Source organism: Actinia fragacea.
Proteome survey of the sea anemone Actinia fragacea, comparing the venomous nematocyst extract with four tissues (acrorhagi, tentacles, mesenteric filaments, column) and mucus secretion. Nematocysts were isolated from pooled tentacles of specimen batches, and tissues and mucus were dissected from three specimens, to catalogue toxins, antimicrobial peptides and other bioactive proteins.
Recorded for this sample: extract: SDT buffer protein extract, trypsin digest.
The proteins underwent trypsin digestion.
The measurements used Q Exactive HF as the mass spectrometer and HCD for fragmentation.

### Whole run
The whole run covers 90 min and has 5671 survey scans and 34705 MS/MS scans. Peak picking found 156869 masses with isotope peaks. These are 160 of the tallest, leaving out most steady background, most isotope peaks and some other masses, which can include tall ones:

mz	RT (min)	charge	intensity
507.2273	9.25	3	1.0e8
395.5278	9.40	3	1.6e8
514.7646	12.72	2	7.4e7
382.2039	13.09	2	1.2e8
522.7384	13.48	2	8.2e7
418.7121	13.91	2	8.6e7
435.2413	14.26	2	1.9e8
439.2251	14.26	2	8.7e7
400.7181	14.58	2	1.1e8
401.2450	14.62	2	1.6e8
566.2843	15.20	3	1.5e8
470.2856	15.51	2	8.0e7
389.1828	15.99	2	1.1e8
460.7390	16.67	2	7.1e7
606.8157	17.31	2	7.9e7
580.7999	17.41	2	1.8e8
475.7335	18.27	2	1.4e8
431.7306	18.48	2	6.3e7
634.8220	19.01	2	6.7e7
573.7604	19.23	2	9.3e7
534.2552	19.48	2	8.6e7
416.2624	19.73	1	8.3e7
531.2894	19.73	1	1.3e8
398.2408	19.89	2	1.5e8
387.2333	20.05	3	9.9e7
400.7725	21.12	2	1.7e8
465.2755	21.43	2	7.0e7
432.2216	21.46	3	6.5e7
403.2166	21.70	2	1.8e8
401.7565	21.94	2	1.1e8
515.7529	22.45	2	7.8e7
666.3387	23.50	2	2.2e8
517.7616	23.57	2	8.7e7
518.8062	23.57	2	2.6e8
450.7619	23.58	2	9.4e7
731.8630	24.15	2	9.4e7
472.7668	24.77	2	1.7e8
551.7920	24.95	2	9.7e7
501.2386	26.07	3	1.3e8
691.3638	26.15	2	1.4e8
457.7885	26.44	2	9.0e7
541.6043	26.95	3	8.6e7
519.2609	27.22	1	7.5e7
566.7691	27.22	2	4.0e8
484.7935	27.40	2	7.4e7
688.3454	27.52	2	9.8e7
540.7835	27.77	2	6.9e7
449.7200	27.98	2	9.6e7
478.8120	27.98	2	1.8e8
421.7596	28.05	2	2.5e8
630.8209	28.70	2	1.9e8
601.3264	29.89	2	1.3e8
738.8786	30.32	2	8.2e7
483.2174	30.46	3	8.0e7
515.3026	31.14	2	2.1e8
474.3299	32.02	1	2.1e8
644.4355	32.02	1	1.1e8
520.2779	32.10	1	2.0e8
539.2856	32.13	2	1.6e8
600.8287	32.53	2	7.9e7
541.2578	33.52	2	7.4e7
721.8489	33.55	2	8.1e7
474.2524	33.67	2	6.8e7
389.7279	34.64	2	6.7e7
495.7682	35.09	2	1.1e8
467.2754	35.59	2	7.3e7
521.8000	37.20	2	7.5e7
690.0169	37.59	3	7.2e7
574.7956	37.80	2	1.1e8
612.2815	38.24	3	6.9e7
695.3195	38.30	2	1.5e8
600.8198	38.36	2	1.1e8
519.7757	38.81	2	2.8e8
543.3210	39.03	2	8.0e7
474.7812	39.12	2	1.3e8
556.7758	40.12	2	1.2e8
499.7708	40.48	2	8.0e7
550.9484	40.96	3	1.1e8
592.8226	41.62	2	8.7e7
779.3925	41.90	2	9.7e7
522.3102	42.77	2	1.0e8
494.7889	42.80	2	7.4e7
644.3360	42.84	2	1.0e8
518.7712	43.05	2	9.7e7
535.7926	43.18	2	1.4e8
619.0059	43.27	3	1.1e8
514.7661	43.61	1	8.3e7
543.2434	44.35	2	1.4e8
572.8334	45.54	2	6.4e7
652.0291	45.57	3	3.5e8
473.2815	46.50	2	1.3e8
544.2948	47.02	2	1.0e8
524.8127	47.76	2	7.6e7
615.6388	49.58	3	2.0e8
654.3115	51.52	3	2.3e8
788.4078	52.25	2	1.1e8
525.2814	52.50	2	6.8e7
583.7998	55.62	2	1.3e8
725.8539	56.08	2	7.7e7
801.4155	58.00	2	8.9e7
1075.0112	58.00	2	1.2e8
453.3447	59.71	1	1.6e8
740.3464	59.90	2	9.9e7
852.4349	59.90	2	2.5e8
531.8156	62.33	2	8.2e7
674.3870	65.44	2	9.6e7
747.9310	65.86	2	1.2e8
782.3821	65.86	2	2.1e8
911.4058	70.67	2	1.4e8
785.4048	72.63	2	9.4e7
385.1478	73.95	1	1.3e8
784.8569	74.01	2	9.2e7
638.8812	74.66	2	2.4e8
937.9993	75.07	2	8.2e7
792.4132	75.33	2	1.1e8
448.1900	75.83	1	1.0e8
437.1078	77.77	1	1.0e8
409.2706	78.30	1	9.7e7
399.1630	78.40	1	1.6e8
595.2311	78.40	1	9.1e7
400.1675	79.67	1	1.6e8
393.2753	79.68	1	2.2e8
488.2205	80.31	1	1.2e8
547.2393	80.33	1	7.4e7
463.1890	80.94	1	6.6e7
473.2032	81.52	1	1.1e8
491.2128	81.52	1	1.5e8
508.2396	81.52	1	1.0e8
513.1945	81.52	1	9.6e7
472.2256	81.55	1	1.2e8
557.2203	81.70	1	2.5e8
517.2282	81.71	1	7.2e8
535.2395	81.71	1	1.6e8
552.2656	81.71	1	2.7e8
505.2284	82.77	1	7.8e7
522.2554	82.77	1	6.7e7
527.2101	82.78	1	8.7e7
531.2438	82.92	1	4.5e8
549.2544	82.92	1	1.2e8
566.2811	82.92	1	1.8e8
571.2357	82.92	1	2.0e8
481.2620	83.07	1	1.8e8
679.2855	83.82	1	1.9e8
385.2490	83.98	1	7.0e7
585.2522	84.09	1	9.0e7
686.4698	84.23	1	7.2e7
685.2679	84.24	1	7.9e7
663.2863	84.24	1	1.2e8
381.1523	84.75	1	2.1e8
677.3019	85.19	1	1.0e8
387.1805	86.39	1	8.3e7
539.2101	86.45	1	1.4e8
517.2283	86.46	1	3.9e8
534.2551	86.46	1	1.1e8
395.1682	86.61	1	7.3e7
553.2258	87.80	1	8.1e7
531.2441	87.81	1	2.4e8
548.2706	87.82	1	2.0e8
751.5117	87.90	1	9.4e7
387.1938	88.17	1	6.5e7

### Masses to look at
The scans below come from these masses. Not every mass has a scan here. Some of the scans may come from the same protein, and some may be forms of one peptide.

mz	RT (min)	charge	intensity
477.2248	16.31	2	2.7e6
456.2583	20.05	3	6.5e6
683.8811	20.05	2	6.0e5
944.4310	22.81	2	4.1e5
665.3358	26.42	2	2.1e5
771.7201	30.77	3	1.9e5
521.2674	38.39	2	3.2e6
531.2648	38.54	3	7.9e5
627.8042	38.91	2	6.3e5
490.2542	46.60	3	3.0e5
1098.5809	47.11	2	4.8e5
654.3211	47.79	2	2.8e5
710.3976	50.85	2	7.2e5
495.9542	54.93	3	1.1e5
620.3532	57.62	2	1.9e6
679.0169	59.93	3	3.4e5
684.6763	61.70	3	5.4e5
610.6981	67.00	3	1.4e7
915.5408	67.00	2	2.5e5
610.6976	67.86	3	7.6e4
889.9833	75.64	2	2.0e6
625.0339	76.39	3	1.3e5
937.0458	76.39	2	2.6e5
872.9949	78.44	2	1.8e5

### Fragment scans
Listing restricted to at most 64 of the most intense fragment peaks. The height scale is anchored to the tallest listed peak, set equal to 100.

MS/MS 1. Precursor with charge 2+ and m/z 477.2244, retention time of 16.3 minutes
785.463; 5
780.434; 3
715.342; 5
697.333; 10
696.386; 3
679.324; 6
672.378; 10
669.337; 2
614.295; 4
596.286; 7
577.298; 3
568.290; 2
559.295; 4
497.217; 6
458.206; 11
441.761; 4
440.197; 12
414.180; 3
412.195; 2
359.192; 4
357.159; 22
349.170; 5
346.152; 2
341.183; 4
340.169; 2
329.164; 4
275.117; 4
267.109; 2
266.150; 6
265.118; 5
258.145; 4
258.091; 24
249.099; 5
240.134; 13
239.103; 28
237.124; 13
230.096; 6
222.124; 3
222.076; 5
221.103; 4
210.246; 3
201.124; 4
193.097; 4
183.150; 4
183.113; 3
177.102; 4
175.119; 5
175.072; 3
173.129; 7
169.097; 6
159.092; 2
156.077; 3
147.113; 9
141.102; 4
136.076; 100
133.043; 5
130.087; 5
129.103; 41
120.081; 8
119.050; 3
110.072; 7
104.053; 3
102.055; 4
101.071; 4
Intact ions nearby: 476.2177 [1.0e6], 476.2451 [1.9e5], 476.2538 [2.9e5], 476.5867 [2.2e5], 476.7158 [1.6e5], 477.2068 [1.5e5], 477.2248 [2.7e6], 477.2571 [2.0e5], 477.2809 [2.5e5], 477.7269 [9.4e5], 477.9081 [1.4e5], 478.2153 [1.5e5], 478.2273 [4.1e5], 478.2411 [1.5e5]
Assignments: y2 +YG = 239.10 | b2 +EK = 258.15 | b5 +PC[+57.0215]V = 614.30 | b6 +T = 715.34 | b2-H2O = 240.13 | b4-H2O = 497.22 | b5-H2O = 596.29 | b6-H2O = 697.33 | b6-H2O++ = 349.17 | a1 = 102.06 | internal-PC[+57.0215]V = 357.16 | internal-PC[+57.0215]VT = 458.21 | imm C(cam) = 133.04 | imm Y = 136.08
First choice: EKPC[+57.0215]VTYG [30%]
Protein: Cytosolic non-specific dipeptidase-like isoform X1 (LOC116307316, A0A6P8J1E9, Actinia tenebrosa), if the peptide is right

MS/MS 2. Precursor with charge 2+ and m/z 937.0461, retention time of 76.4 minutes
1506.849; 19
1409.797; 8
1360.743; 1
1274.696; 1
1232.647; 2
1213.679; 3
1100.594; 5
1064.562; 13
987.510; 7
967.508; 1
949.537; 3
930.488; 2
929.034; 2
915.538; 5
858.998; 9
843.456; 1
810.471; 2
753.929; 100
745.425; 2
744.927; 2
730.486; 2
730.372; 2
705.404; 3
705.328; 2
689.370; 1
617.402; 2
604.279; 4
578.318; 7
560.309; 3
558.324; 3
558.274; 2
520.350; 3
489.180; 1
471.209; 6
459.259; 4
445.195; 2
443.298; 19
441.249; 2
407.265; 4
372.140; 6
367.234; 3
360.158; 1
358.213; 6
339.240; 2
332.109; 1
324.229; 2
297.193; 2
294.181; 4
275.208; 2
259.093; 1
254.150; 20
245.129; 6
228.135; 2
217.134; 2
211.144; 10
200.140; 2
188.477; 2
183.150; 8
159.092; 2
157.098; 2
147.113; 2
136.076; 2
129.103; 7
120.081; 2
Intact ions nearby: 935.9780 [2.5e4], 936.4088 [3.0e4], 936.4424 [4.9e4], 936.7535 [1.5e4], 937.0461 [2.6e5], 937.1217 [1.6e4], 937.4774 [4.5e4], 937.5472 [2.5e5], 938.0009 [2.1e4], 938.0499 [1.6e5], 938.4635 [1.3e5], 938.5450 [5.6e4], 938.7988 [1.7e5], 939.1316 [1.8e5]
Assignments: y1 +K = 147.11 | y2 +K = 275.21 | y4 +PA = 443.30 | y5 +D = 558.32 | y7 +GD = 730.37 | y8 +L = 843.46 | y9 +S = 930.49 | y10 +G = 987.51 | y11 +L = 1100.59 | y12 +I = 1213.68 | y14 +PV = 1409.80 | y14++ = 705.40 | y15 +P = 1506.85 | y15++ = 753.93 | y16++ +L = 810.47 | y17++ +P = 859.00 | b1 +[+43.0058]-L = 157.10 | b2 +P = 254.15 | b3 +L = 367.23 | y15-H2O++ = 744.93 | a1 = 129.10 | a3 = 339.24 | internal-PL-CO = 183.15 | internal-AK = 200.14 | internal-PL = 211.14 | internal-PPV = 294.18 | internal-PAK = 297.19 | internal-LPPV = 407.27 | internal-PPVIL = 520.35 | internal-PLPPVI = 617.40 | y15-H2O++ M+1 = 745.43
First choice: [+43.0058]-LPLPPVILGSLGDDPAKK [85%]
Protein: Cytosolic non-specific dipeptidase-like isoform X1 (LOC116307316, A0A6P8J1E9, Actinia tenebrosa)

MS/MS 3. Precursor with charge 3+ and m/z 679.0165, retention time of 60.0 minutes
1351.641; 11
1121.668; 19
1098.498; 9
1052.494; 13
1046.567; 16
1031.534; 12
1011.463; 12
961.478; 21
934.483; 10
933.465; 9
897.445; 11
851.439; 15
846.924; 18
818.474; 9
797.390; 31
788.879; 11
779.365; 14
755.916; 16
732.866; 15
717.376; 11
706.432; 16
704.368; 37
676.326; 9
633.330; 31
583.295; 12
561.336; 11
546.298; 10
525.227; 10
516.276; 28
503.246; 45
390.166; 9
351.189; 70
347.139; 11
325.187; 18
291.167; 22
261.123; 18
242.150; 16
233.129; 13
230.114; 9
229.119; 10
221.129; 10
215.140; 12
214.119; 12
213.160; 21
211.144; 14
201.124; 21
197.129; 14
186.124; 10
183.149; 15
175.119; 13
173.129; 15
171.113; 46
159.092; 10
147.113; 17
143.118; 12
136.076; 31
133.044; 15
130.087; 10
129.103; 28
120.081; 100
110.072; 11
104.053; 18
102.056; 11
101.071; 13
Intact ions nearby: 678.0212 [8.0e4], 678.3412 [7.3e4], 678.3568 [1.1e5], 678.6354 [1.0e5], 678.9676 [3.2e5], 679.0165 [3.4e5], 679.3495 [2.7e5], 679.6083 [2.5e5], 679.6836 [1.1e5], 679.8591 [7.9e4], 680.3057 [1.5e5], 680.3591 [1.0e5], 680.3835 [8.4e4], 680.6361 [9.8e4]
Assignments: -
First choice: unassigned

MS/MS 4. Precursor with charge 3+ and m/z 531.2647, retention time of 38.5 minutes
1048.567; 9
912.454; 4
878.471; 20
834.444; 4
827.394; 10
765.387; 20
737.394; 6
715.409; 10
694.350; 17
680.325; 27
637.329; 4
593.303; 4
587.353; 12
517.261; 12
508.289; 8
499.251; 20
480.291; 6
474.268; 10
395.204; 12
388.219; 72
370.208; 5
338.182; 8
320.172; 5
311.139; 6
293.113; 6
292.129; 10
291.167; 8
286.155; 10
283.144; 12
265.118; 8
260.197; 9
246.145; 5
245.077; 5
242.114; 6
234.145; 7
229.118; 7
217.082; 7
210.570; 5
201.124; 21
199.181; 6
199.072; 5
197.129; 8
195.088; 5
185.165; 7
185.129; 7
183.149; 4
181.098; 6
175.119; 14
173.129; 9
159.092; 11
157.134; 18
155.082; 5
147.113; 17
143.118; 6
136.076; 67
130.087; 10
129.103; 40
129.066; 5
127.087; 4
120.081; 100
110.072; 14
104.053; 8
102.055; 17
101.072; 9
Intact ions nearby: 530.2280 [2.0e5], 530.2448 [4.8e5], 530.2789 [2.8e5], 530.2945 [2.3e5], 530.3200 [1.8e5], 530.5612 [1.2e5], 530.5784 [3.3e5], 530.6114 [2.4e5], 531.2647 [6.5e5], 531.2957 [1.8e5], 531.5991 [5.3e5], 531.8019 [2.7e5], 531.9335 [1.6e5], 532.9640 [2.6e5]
Assignments: y1 +K = 147.11 | y2 +S = 234.15 | y3 +G = 291.17 | y4 +P = 388.22 | y5 +E = 517.26 | y6 +Y = 680.33 | y7 +F = 827.39 | b2 +SI = 201.12 | b3 +H = 338.18 | b4 +G = 395.20 | b5 +I = 508.29 | b6 +E = 637.33 | b7 +G = 694.35 | b8 +A = 765.39 | b9 +F = 912.45 | y1-H2O = 129.10 | y1-NH3 = 130.09 | y4-H2O = 370.21 | y5-H2O = 499.25 | b3-H2O = 320.17 | a2 = 173.13 | a5 = 480.29 | a8 = 737.39 | internal-GA-CO = 101.07 | internal-PG-CO = 127.09 | internal-GA = 129.07 | internal-PG = 155.08 | internal-HG = 195.09 | internal-PGS = 242.11 | internal-YE-CO = 265.12 | internal-FY-CO = 283.14 | internal-YE = 293.11 | internal-FY = 311.14 | imm E = 102.06 | imm H = 110.07 | imm F = 120.08 | imm Y = 136.08
First choice: SIHGIEGAFYEPGSK [99%]
Protein: Cytosolic non-specific dipeptidase-like isoform X1 (LOC116307316, A0A6P8J1E9, Actinia tenebrosa)

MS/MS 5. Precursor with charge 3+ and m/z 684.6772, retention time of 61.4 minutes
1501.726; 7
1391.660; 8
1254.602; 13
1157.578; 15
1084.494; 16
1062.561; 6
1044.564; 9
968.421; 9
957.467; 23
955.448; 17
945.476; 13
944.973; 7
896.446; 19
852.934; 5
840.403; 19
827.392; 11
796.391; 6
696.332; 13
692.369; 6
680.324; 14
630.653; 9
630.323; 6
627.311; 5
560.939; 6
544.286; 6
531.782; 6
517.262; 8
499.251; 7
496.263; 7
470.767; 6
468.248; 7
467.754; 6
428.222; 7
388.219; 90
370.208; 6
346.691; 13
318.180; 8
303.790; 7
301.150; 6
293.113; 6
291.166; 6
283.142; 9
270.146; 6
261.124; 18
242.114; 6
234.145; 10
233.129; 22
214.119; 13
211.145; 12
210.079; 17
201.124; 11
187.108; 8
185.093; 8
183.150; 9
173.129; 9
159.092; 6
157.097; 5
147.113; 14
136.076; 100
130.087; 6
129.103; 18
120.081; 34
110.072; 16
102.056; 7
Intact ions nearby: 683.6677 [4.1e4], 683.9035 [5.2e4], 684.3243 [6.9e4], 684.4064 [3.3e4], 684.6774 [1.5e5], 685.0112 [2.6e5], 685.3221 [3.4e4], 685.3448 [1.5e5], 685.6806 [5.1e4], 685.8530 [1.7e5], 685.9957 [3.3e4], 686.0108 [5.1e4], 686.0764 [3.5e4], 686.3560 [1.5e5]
Against scan 4, this peptide measures about 460.24 Da heavier. The peaks in common include that scan's y1, y2, y3, y4, y5, y6 and y7.
Assignments: y1 +K = 147.11 | y2 +S = 234.15 | y3 +G = 291.17 | y4 +P = 388.22 | y5 +E = 517.26 | y6 +Y = 680.32 | y7 +F = 827.39 | y9 +GA = 955.45 | y10 +E = 1084.49 | y12 +GI = 1254.60 | y13 +H = 1391.66 | y13++ = 696.33 | y15++ +SI = 796.39 | y16++ +L = 852.93 | y17++ +S = 896.45 | y18++ +P = 944.97 | y18+++ = 630.32 | b2 +YP = 261.12 | b8++ = 428.22 | y1-H2O = 129.10 | y1-NH3 = 130.09 | y4-H2O = 370.21 | y5-H2O = 499.25 | a2 = 233.13 | internal-PS-CO = 157.10 | internal-SL-CO = 173.13 | internal-PS = 185.09 | internal-SL = 201.12 | internal-PGS = 242.11 | internal-YE = 293.11 | imm E = 102.06 | imm H = 110.07 | imm F = 120.08 | imm Y = 136.08 | y18+++ M+1 = 630.65 | y18++ M+1 = 945.48
First choice: YPSLSIHGIEGAFYEPGSK [99%]
Protein: Cytosolic non-specific dipeptidase-like isoform X1 (LOC116307316, A0A6P8J1E9, Actinia tenebrosa)

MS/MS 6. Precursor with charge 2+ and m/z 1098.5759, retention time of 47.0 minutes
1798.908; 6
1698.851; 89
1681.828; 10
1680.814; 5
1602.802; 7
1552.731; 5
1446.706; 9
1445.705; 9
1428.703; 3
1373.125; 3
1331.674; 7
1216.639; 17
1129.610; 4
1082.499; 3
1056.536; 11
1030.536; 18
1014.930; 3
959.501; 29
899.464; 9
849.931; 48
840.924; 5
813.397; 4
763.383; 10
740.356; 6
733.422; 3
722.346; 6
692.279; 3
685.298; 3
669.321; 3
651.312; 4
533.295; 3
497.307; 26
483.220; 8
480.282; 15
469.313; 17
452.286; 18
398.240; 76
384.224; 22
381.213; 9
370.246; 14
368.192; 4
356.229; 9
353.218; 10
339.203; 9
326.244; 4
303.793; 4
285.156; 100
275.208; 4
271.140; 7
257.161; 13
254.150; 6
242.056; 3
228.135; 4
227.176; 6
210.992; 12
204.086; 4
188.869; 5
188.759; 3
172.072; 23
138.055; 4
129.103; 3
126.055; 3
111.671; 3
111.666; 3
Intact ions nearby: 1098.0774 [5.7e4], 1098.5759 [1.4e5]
Assignments: y2 +KK = 275.21 | y4 +EE = 533.30 | y6 +TE = 763.38 | y8 +PV = 959.50 | y9 +A = 1030.54 | y10 +V = 1129.61 | y11 +S = 1216.64 | y12 +D = 1331.67 | y13 +N = 1445.71 | y16 +PGV = 1698.85 | y16++ = 849.93 | y17++ +V = 899.46 | b2 +GN = 172.07 | b3 +I = 285.16 | b4 +L = 398.24 | b5 +V = 497.31 | y1-H2O = 129.10 | y16-NH3 = 1681.83 | y16-H2O++ = 840.92 | b4-NH3 = 381.21 | b5-NH3 = 480.28 | b8-NH3 = 733.42 | a3 = 257.16 | a4 = 370.25 | a5 = 469.31 | internal-IL = 227.18 | internal-NI = 228.14 | internal-VPG = 254.15 | internal-GVN = 271.14 | internal-ILV = 326.24 | internal-VPGV = 353.22 | internal-PGVN = 368.19 | internal-PGVND = 483.22 | y13 M+1 = 1446.71
First choice: GNILVPGVNDSVAPVTEEEKK selected as M+1 [90%]
Protein: Cytosolic non-specific dipeptidase-like isoform X1 (LOC116307316, A0A6P8J1E9, Actinia tenebrosa)

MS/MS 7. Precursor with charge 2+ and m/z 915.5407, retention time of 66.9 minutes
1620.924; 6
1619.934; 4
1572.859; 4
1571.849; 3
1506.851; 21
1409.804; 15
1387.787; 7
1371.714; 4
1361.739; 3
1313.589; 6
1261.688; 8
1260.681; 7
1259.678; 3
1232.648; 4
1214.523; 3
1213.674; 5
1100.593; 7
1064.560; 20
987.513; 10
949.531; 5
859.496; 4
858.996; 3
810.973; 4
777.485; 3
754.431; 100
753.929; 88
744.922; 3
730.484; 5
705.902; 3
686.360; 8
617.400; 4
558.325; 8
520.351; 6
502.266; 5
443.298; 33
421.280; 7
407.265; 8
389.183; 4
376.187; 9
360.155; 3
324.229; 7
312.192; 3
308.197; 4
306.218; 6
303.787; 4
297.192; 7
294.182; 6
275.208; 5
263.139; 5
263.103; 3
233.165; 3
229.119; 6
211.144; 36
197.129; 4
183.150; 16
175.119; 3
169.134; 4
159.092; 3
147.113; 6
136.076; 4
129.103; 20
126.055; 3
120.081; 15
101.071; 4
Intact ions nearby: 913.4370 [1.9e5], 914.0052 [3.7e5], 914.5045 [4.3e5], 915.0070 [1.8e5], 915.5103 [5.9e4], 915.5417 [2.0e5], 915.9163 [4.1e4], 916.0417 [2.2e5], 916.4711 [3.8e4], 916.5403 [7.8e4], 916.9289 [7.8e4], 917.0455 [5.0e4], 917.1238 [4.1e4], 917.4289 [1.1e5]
Compared with scan 2, this peptide measures about 43.01 Da lighter. Recurring here: that scan's y5, y10, y11, y12, y14, y15, y15++ and y17++. Moved by the same mass: that scan's b2 to 211.14, b3 to 324.23.
Assignments: y1 +K = 147.11 | y2 +K = 275.21 | y4 +PA = 443.30 | y5 +D = 558.33 | y10 = 987.51 | y11 +L = 1100.59 | y12 +I = 1213.67 | y14 +PV = 1409.80 | y15 +P = 1506.85 | y15++ = 753.93 | y16 +L = 1619.93 | y17++ +P = 859.00 | b2 +LP = 211.14 | b3 +L = 324.23 | b4 +P = 421.28 | b6 +PV = 617.40 | b7 +I = 730.48 | b14 = 1387.79 | y1-H2O = 129.10 | y15-H2O++ = 744.92 | b3-H2O = 306.22 | a2 = 183.15 | internal-PV-CO = 169.13 | internal-PV = 197.13 | internal-PPV = 294.18 | internal-PAK = 297.19 | internal-PLP = 308.20 | internal-LPPV = 407.27 | internal-PPVIL = 520.35 | y15++ M+1 = 754.43 | y17++ M+1 = 859.50 | y16 M+1 = 1620.92
First choice: LPLPPVILGSLGDDPAKK [99%]
Protein: Cytosolic non-specific dipeptidase-like isoform X1 (LOC116307316, A0A6P8J1E9, Actinia tenebrosa)

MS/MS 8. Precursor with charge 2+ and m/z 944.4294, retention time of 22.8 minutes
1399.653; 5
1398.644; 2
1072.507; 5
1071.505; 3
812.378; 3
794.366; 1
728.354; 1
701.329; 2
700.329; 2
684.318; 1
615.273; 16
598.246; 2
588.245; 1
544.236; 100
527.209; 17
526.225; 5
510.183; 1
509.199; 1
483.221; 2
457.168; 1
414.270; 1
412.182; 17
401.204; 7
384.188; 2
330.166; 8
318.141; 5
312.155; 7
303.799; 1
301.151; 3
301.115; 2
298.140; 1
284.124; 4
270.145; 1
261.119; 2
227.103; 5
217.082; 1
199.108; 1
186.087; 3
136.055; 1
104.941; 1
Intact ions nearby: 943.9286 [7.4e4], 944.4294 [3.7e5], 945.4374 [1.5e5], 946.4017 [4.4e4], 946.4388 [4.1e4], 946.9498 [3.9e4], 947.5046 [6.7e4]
Assignments: -
First choice: not identified

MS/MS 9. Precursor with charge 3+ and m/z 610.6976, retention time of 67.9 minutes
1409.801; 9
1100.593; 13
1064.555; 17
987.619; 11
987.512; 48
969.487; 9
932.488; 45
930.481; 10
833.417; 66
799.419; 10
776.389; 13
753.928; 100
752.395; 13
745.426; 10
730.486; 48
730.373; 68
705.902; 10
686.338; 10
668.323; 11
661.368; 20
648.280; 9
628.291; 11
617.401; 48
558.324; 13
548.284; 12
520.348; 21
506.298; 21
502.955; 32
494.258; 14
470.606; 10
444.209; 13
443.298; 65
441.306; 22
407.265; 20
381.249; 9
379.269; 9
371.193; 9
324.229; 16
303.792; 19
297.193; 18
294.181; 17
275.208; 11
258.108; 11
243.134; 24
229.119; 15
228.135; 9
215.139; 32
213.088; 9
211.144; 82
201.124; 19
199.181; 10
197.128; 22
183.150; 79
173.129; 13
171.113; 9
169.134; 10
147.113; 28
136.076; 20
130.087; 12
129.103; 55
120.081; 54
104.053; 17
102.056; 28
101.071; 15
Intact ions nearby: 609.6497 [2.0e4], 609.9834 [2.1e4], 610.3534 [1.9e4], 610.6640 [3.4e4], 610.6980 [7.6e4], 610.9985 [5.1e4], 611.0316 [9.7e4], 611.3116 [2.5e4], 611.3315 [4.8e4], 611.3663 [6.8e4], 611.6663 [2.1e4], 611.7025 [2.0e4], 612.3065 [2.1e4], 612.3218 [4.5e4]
The same neutral mass as scan 7, in a different charge state. Shared peaks include scan 7's y1, y2, y4, y5, y10, y11, y14 and y15++.
Assignments: y1 +K = 147.11 | y2 +K = 275.21 | y4 +PA = 443.30 | y5 +D = 558.32 | y7 +GD = 730.37 | y9 +SL = 930.48 | y10 +G = 987.51 | y10++ = 494.26 | y11 +L = 1100.59 | y14 +PVI = 1409.80 | y15++ +P = 753.93 | y15+++ = 502.96 | b2 +LP = 211.14 | b3 +L = 324.23 | b6 +PPV = 617.40 | b7 +I = 730.49 | b10 +LGS = 987.62 | y1-H2O = 129.10 | y1-NH3 = 130.09 | a2 = 183.15 | internal-PV-CO = 169.13 | internal-LG = 171.11 | internal-SL-CO = 173.13 | internal-PV = 197.13 | internal-SL = 201.12 | internal-DP = 213.09 | internal-PPV = 294.18 | internal-PAK = 297.19 | internal-LPPV = 407.27 | internal-PPVIL = 520.35
First choice: LPLPPVILGSLGDDPAKK [99%]
Protein: Cytosolic non-specific dipeptidase-like isoform X1 (LOC116307316, A0A6P8J1E9, Actinia tenebrosa)

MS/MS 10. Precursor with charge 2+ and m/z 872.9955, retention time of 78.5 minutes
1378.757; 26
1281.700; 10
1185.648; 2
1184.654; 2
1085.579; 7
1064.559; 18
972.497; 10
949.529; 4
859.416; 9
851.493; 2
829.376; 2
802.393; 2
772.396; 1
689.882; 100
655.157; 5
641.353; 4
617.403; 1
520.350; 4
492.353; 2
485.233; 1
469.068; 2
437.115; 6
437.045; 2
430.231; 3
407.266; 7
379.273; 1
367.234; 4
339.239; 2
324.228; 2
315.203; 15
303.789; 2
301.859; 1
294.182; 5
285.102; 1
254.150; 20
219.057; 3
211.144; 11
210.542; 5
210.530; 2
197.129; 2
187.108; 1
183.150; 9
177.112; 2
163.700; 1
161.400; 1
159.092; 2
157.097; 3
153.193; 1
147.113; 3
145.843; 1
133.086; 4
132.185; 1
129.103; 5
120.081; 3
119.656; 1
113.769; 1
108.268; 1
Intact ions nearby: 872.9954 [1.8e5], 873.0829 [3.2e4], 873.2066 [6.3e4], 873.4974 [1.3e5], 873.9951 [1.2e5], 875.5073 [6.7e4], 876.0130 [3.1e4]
Relative to scan 2, this peptide measures about 128.10 Da lighter. Shared peaks include that scan's b1, b2, b3 and y1. Shifted by that mass: that scan's y4 to 315.20 (y3 here), y5 to 430.23 (y4 here), y9 to 802.39 (y8 here), y10 to 859.42 (y9 here), y11 to 972.50 (y10 here).
Assignments: y1 +K = 147.11 | y3 +PA = 315.20 | y4 +D = 430.23 | y8 = 802.39 | y9 +G = 859.42 | y10 +L = 972.50 | y11 +I = 1085.58 | y12 +V = 1184.65 | y13 +P = 1281.70 | y13++ = 641.35 | y14 +P = 1378.76 | y14++ = 689.88 | b1 +[+43.0058]-L = 157.10 | b2 +P = 254.15 | b3 +L = 367.23 | a1 = 129.10 | a3 = 339.24 | internal-PL-CO = 183.15 | internal-PV = 197.13 | internal-PL = 211.14 | internal-PPV = 294.18 | internal-LPPV = 407.27 | internal-PPVIL = 520.35 | internal-PLPPVI = 617.40 | y12 M+1 = 1185.65
First choice: [+43.0058]-LPLPPVILGSLGDDPAK [85%]
Protein: Cytosolic non-specific dipeptidase-like isoform X1 (LOC116307316, A0A6P8J1E9, Actinia tenebrosa)

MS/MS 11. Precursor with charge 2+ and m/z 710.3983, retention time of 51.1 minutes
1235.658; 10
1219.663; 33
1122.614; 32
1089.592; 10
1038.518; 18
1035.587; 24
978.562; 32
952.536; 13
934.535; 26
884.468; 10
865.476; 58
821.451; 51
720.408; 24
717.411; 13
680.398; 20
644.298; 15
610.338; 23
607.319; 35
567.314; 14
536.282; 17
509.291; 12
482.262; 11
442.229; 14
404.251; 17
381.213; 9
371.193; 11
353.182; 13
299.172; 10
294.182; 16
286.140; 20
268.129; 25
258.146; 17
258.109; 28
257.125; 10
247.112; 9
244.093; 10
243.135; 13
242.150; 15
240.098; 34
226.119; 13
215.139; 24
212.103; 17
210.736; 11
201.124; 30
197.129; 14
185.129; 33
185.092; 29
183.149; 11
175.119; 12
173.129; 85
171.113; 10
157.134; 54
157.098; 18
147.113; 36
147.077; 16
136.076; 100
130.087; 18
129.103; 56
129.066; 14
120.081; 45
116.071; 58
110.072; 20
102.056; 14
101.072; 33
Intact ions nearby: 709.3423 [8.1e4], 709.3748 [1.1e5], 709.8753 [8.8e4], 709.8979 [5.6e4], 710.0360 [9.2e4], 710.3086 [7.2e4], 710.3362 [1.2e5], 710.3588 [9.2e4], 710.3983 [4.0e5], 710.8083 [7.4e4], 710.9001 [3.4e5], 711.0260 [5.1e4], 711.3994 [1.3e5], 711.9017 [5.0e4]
Assignments: y1 +K = 147.11 | y2 +F = 294.18 | y4 +NQ = 536.28 | y5 +A = 607.32 | y6 +I = 720.41 | y7 +T = 821.45 | y8 +L = 934.54 | y9 +T = 1035.59 | y10 +S = 1122.61 | y11 +P = 1219.66 | y11++ = 610.34 | b2 +TV = 201.12 | y1-H2O = 129.10 | y1-NH3 = 130.09 | y9-H2O++ = 509.29 | a2 = 173.13 | internal-PST-H2O = 268.13 | internal-PST = 286.14 | internal-IAN = 299.17 | imm Q = 101.07 | imm F = 120.08
First choice: TVPSTLTIANQFK [99%]
Protein: Phenylalanine--tRNA ligase beta subunit (LOC116300149, A0A6P8IBR1, Actinia tenebrosa)

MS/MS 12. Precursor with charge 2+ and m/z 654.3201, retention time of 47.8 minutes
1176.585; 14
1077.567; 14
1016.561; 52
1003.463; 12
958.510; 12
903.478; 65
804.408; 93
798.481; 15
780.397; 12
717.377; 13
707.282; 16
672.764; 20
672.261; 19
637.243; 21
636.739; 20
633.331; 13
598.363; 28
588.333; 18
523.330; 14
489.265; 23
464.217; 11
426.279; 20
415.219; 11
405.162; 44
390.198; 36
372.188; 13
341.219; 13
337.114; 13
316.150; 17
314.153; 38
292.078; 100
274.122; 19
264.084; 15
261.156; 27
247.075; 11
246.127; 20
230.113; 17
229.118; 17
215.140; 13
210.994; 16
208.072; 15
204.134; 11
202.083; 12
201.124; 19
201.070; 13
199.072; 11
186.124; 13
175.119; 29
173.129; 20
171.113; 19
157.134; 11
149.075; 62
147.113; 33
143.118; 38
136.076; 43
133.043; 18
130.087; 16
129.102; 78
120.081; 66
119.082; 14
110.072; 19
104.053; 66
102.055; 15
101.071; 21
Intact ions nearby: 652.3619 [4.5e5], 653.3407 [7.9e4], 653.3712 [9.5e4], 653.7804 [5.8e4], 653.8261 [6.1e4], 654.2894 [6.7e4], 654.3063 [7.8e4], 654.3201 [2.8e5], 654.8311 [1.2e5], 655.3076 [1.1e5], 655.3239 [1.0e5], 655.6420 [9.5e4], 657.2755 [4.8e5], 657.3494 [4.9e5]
Assignments: y1 +K = 147.11 | y2 +G = 204.13 | y3 +G = 261.16 | y4 +E = 390.20 | y5 +V = 489.27 | y6 +V = 588.33 | y7 +E = 717.38 | y8 +S = 804.41 | y9 +V = 903.48 | y10 +L = 1016.56 | y11 +C[+57.0215] = 1176.59 | b2 +MC[+57.0215] = 292.08 | b3 +L = 405.16 | y1-H2O = 129.10 | y1-NH3 = 130.09 | y2-H2O = 186.12 | y4-H2O = 372.19 | a2 = 264.08 | internal-VSE = 316.15 | internal-VSEV = 415.22 | imm E = 102.06 | imm M = 104.05 | imm C(cam) = 133.04
First choice: MC[+57.0215]LVSEVVEGGK [99%]
Protein: Phenylalanine--tRNA ligase beta subunit (LOC116300149, A0A6P8IBR1, Actinia tenebrosa)

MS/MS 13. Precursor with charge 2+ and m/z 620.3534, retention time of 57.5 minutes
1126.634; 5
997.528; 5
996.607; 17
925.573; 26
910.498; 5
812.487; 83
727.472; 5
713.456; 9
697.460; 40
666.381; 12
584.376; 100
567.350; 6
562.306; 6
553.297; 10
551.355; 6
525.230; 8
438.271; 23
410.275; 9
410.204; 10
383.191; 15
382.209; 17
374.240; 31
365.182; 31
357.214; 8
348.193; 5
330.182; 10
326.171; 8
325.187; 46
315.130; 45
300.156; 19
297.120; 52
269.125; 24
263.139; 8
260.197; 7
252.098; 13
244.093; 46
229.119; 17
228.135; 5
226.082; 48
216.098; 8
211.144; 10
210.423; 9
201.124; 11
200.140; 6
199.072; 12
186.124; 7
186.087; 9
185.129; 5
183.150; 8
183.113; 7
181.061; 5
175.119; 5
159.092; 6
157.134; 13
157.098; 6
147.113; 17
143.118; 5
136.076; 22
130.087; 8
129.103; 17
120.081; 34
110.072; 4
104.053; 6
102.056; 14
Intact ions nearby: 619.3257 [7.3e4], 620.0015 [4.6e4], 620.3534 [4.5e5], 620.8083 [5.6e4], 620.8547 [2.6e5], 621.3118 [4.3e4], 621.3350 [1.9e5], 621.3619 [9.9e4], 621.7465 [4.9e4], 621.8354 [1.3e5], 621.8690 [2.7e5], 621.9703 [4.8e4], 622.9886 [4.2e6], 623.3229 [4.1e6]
Assignments: -
First choice: unassigned

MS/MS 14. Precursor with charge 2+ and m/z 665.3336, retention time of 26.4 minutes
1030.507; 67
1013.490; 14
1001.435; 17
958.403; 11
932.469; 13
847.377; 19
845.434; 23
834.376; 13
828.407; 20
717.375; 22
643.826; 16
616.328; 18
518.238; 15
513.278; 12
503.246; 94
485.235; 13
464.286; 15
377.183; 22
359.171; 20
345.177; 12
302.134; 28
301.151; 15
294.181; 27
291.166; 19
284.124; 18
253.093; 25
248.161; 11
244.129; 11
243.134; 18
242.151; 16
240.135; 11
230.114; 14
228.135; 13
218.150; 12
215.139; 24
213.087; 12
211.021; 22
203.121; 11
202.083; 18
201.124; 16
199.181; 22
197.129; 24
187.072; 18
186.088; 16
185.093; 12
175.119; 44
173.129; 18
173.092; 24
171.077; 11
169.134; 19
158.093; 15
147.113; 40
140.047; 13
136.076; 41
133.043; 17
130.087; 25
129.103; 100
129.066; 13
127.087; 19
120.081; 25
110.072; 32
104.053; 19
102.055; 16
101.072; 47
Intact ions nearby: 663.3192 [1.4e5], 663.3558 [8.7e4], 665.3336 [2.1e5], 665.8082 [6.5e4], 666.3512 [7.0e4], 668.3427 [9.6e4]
Assignments: y1 +K = 147.11 | y3 +GS = 291.17 | y5 +PD = 503.25 | y6 +L = 616.33 | y7 +T = 717.38 | y8 +Q = 845.43 | y10 +GQ = 1030.51 | b2 +AD = 187.07 | b5 +IGQ = 485.24 | y1-H2O = 129.10 | y1-NH3 = 130.09 | y8-NH3 = 828.41 | y10-NH3 = 1013.49 | imm Q = 101.07
First choice: ADIGQQTLPDGSK [99%]
Protein: Cytosolic non-specific dipeptidase-like isoform X1 (LOC116307316, A0A6P8J1E9, Actinia tenebrosa)

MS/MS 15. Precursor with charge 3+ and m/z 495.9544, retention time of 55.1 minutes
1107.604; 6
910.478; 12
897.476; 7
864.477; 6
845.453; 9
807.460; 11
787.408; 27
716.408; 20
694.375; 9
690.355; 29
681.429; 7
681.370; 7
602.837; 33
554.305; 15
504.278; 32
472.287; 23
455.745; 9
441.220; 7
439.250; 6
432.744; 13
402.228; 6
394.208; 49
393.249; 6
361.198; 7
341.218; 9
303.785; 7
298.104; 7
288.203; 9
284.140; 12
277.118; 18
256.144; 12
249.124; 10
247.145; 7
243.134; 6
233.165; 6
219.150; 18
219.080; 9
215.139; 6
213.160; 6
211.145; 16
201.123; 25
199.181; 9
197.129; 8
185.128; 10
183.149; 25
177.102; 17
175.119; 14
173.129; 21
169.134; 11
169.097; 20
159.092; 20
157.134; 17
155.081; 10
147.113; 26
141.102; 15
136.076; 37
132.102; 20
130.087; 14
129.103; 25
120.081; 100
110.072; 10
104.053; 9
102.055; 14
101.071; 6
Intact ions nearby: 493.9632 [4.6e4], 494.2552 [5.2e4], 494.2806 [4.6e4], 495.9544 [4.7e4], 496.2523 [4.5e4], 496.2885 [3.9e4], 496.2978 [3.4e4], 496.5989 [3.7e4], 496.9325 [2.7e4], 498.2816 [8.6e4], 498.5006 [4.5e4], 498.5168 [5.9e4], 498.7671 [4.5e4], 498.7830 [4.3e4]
Assignments: y1 +R = 175.12 | y3 +HE = 441.22 | y4 +I = 554.31 | y7 +TEI = 897.48 | y9 +PL = 1107.60 | y10++ +P = 602.84 | y10+++ = 402.23 | b2 +AP = 169.10 | a2 = 141.10 | imm E = 102.06 | imm H = 110.07
First choice: APLPPLTEIIHER [90%]
Protein: Isoleucine--tRNA ligase, cytoplasmic (LOC116286646, A0A6P8GZZ4, Actinia tenebrosa)

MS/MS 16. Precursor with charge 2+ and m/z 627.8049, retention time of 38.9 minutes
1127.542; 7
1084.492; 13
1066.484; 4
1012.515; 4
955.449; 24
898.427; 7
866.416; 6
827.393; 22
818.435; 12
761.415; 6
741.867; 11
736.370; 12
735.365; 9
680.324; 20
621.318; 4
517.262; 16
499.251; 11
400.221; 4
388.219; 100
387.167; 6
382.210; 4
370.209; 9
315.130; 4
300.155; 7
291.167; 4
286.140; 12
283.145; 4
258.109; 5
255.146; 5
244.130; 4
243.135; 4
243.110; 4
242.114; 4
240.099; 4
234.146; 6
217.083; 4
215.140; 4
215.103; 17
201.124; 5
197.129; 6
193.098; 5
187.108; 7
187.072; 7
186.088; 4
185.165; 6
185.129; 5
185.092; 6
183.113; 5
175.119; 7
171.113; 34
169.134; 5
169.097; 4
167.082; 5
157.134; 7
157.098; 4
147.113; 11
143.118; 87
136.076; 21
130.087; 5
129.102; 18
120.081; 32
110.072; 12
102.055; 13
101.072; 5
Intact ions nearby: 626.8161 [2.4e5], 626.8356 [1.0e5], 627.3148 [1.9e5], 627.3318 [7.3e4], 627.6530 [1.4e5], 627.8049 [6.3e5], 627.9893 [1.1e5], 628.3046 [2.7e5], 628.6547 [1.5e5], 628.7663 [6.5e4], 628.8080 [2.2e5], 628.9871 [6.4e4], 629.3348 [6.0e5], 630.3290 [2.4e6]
Compared with scan 4, this peptide measures about 337.18 Da lighter. Shared peaks include scan 4's y1, y2, y3, y4, y5, y6 and y7. Shifted by that mass: scan 4's b5 to 171.11 (b2 here), b6 to 300.16 (b3 here).
Assignments: y1 +K = 147.11 | y2 +S = 234.15 | y3 +G = 291.17 | y4 +P = 388.22 | y5 +E = 517.26 | y6 +Y = 680.32 | y7 +F = 827.39 | y8 +A = 898.43 | y9 +G = 955.45 | y10 +E = 1084.49 | b2 +GI = 171.11 | b3 +E = 300.16 | y1-H2O = 129.10 | y1-NH3 = 130.09 | y4-H2O = 370.21 | y5-H2O = 499.25 | y10-H2O = 1066.48 | a2 = 143.12 | internal-EG = 187.07 | internal-IE-CO = 215.14 | internal-EGA-H2O = 240.10 | internal-PGS = 242.11 | internal-IE = 243.14 | internal-EGA = 258.11 | imm E = 102.06 | imm F = 120.08 | imm Y = 136.08
First choice: GIEGAFYEPGSK [99%]
Protein: Cytosolic non-specific dipeptidase-like isoform X1 (LOC116307316, A0A6P8J1E9, Actinia tenebrosa)

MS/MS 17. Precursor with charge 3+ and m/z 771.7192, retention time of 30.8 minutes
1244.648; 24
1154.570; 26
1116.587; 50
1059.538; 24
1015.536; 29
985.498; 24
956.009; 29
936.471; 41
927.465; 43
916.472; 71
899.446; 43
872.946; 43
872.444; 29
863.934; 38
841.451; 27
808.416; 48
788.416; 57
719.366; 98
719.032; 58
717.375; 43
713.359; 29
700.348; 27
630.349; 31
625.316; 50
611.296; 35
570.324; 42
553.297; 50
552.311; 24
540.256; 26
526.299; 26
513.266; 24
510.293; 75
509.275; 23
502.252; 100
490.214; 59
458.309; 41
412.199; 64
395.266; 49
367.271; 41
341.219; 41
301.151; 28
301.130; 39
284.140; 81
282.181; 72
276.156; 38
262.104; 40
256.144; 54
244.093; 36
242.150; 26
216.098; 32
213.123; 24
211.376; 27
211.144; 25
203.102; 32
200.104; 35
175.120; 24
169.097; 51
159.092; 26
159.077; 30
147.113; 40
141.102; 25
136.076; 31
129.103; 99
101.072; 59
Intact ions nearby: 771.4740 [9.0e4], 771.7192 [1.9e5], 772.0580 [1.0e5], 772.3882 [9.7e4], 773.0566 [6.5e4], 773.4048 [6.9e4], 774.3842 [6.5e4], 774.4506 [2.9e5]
Assignments: y1 +K = 147.11 | y2 +E = 276.16 | y3++ +E = 203.10 | y4 +P = 502.25 | y5 +K = 630.35 | y6 +S = 717.38 | y7 +A = 788.42 | y8 +Q = 916.47 | y9 +V = 1015.54 | y10 +T = 1116.59 | y11 +Q = 1244.65 | y15++ = 808.42 | y16++ +Q = 872.44 | y17++ +Q = 936.47 | y19+++ +PW = 719.03 | b2 +AS = 159.08 | y1-H2O = 129.10 | y6-NH3 = 700.35 | y8-NH3 = 899.45 | y13-H2O++ = 713.36 | y16-NH3++ = 863.93 | y17-H2O++ = 927.47 | internal-QAT = 301.15 | internal-PWQ = 412.20 | internal-PWQQ = 540.26 | internal-PWQQA = 611.30 | imm Q = 101.07 | imm W = 159.09 | y19+++ M+1 = 719.37 | y16++ M+1 = 872.95
First choice: ASPWQQATAQQTVQASKPEEK [99%]
Protein: Protein CDV3 homolog (LOC116291778, A0A6P8HQD0, Actinia tenebrosa)

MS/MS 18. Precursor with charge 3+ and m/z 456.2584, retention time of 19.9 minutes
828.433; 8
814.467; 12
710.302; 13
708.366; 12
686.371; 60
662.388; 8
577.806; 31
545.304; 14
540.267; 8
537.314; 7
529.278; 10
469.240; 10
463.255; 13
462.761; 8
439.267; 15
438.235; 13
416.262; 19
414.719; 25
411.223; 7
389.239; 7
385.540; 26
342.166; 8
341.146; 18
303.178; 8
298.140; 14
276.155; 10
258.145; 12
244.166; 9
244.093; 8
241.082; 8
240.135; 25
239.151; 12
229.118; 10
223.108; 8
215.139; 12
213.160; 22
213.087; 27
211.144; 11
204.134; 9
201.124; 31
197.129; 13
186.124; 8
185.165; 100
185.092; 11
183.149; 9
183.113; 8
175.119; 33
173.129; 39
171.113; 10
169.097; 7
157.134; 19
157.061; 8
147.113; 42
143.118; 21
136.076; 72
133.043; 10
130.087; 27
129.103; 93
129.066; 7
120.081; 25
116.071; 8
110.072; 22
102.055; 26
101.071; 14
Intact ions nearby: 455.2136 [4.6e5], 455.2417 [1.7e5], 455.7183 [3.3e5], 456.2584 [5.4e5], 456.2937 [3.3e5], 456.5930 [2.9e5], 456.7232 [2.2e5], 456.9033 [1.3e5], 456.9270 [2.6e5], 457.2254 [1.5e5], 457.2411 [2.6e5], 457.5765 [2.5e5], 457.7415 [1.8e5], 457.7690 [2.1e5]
Assignments: y1 +K = 147.11 | y2 +E = 276.16 | y3 +I = 389.24 | y6 +PAE = 686.37 | y7 +K = 814.47 | y9++ +DQ = 529.28 | y10++ +P = 577.81 | y10+++ = 385.54 | b2 +LV = 213.16 | y1-H2O = 129.10 | y1-NH3 = 130.09 | y2-H2O = 258.15 | y8-H2O++ = 462.76 | y8-NH3++ = 463.26 | a2 = 185.17 | internal-PAE = 298.14 | internal-PDQ = 341.15 | internal-PAEI = 411.22 | internal-PDQK = 469.24 | internal-PAEIE = 540.27 | imm Q = 101.07 | imm E = 102.06
First choice: LVPDQKPAEIEK [99%]
Protein: Cytosolic non-specific dipeptidase-like isoform X1 (LOC116307316, A0A6P8J1E9, Actinia tenebrosa)

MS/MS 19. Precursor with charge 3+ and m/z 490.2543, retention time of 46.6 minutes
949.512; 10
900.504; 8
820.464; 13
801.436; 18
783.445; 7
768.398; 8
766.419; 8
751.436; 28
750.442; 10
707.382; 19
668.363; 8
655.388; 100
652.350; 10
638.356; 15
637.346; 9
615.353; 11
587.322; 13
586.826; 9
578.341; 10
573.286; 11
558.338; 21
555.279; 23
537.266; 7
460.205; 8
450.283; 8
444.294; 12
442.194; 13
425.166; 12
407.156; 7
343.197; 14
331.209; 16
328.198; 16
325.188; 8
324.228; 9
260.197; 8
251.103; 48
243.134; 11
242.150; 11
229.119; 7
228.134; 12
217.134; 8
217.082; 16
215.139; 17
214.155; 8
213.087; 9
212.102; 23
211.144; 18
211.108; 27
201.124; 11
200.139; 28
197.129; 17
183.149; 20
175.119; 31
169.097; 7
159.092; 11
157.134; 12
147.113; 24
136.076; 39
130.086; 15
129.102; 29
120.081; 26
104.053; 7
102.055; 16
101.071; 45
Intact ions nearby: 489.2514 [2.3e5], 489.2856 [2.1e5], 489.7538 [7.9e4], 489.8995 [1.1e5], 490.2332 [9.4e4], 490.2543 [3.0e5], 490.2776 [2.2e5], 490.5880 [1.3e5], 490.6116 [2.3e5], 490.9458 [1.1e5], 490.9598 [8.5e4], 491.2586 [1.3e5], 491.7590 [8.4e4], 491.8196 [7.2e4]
Assignments: y1 +R = 175.12 | y3 +FK = 450.28 | y4 +Q = 578.34 | y5 +E = 707.38 | y6 +I = 820.46 | y7 +E = 949.51 | b3 +DYQ = 407.16 | y3-NH3++ = 217.13 | y9-H2O++ = 586.83 | y9-NH3++ = 587.32 | y10-H2O++ = 668.36 | a2 = 251.10 | imm Q = 101.07 | imm E = 102.06 | imm F = 120.08 | imm Y = 136.08
First choice: DYQLEIEQFKR [99%]
Protein: ATP synthase subunit b (LOC116289909, A0A6P8HAR8, Actinia tenebrosa)

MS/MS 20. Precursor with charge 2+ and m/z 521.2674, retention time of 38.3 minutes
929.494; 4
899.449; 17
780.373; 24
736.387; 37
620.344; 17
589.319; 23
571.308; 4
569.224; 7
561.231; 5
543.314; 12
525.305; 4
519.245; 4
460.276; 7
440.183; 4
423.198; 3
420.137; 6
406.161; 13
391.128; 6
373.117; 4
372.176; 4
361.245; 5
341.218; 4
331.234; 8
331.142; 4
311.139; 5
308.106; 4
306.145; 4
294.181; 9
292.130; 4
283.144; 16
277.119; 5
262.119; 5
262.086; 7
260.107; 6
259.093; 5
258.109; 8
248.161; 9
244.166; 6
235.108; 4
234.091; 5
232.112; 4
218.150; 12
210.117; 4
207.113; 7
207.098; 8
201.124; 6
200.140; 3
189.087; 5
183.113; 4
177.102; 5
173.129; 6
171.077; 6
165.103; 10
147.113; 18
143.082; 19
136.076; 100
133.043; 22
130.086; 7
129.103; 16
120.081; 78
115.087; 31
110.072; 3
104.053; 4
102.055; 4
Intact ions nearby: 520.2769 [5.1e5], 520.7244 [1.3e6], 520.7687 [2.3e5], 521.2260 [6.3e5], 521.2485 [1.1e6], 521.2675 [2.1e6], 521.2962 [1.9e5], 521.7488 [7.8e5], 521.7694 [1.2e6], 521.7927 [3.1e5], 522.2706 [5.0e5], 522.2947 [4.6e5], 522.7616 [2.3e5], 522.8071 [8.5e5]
Assignments: y1 +K = 147.11 | y2 +A = 218.15 | y3 +L = 331.23 | y4 +E = 460.28 | y5 +E = 589.32 | y6 +F = 736.39 | y7 +Y = 899.45 | b2 +AA = 143.08 | b3 +Y = 306.15 | y1-H2O = 129.10 | y1-NH3 = 130.09 | y2-H2O = 200.14 | y2-NH3 = 201.12 | y5-H2O = 571.31 | a2 = 115.09 | internal-AY-CO = 207.11 | internal-AY = 235.11 | internal-EE = 259.09 | internal-FE = 277.12 | internal-YF-CO = 283.14 | internal-YF = 311.14 | internal-EEL = 372.18 | internal-FEE = 406.16 | internal-YFE = 440.18 | internal-FEEL = 519.25 | internal-YFEE = 569.22 | imm E = 102.06 | imm F = 120.08 | imm Y = 136.08
First choice: AAYFEELAK [99%]
Protein: Cytosolic non-specific dipeptidase-like isoform X1 (LOC116307316, A0A6P8J1E9, Actinia tenebrosa)

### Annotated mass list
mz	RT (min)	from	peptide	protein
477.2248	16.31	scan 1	EKPC[+57.0215]VTYG (only a guess)	Cytosolic non-specific dipeptidase-like isoform X1 (A0A6P8J1E9), if the peptide is right
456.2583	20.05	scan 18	LVPDQKPAEIEK	Cytosolic non-specific dipeptidase-like isoform X1 (A0A6P8J1E9)
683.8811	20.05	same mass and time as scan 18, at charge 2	LVPDQKPAEIEK	Cytosolic non-specific dipeptidase-like isoform X1 (A0A6P8J1E9)
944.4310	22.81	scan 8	unknown	-
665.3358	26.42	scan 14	ADIGQQTLPDGSK	Cytosolic non-specific dipeptidase-like isoform X1 (A0A6P8J1E9)
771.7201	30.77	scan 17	ASPWQQATAQQTVQASKPEEK	Protein CDV3 homolog (A0A6P8HQD0)
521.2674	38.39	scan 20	AAYFEELAK	Cytosolic non-specific dipeptidase-like isoform X1 (A0A6P8J1E9)
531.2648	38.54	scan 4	SIHGIEGAFYEPGSK	Cytosolic non-specific dipeptidase-like isoform X1 (A0A6P8J1E9)
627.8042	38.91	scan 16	GIEGAFYEPGSK	Cytosolic non-specific dipeptidase-like isoform X1 (A0A6P8J1E9)
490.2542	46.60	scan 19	DYQLEIEQFKR	ATP synthase subunit b (A0A6P8HAR8)
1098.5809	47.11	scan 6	GNILVPGVNDSVAPVTEEEKK selected as M+1	Cytosolic non-specific dipeptidase-like isoform X1 (A0A6P8J1E9)
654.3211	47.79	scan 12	MC[+57.0215]LVSEVVEGGK	Phenylalanine--tRNA ligase beta subunit (A0A6P8IBR1)
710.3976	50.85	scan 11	TVPSTLTIANQFK	Phenylalanine--tRNA ligase beta subunit (A0A6P8IBR1)
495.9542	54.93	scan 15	APLPPLTEIIHER	Isoleucine--tRNA ligase, cytoplasmic (A0A6P8GZZ4)
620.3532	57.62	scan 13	unknown	-
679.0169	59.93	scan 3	unknown	-
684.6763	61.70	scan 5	YPSLSIHGIEGAFYEPGSK	Cytosolic non-specific dipeptidase-like isoform X1 (A0A6P8J1E9)
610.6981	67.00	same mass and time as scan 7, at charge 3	LPLPPVILGSLGDDPAKK	Cytosolic non-specific dipeptidase-like isoform X1 (A0A6P8J1E9)
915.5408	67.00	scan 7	LPLPPVILGSLGDDPAKK	Cytosolic non-specific dipeptidase-like isoform X1 (A0A6P8J1E9)
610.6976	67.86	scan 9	LPLPPVILGSLGDDPAKK	Cytosolic non-specific dipeptidase-like isoform X1 (A0A6P8J1E9)
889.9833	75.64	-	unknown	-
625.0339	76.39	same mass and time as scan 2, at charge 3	[+43.0058]-LPLPPVILGSLGDDPAKK	Cytosolic non-specific dipeptidase-like isoform X1 (A0A6P8J1E9)
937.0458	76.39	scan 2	[+43.0058]-LPLPPVILGSLGDDPAKK	Cytosolic non-specific dipeptidase-like isoform X1 (A0A6P8J1E9)
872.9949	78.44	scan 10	[+43.0058]-LPLPPVILGSLGDDPAK	Cytosolic non-specific dipeptidase-like isoform X1 (A0A6P8J1E9)

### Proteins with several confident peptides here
- Scans 2, 4, 5, 6, 7, 9, 10, 14, 16, 18 and 20: 9 peptides of Cytosolic non-specific dipeptidase-like isoform X1 (LOC116307316, A0A6P8J1E9, Actinia tenebrosa). These scans cover residues 64-94, 257-277, 313-331, 346-357 and 466-474 of its 475 residues. Scan 1 may belong here too.
- Scans 11 and 12: 2 peptides of Phenylalanine--tRNA ligase beta subunit (LOC116300149, A0A6P8IBR1, Actinia tenebrosa). These scans cover residues 327-338 and 373-385 of its 587 residues.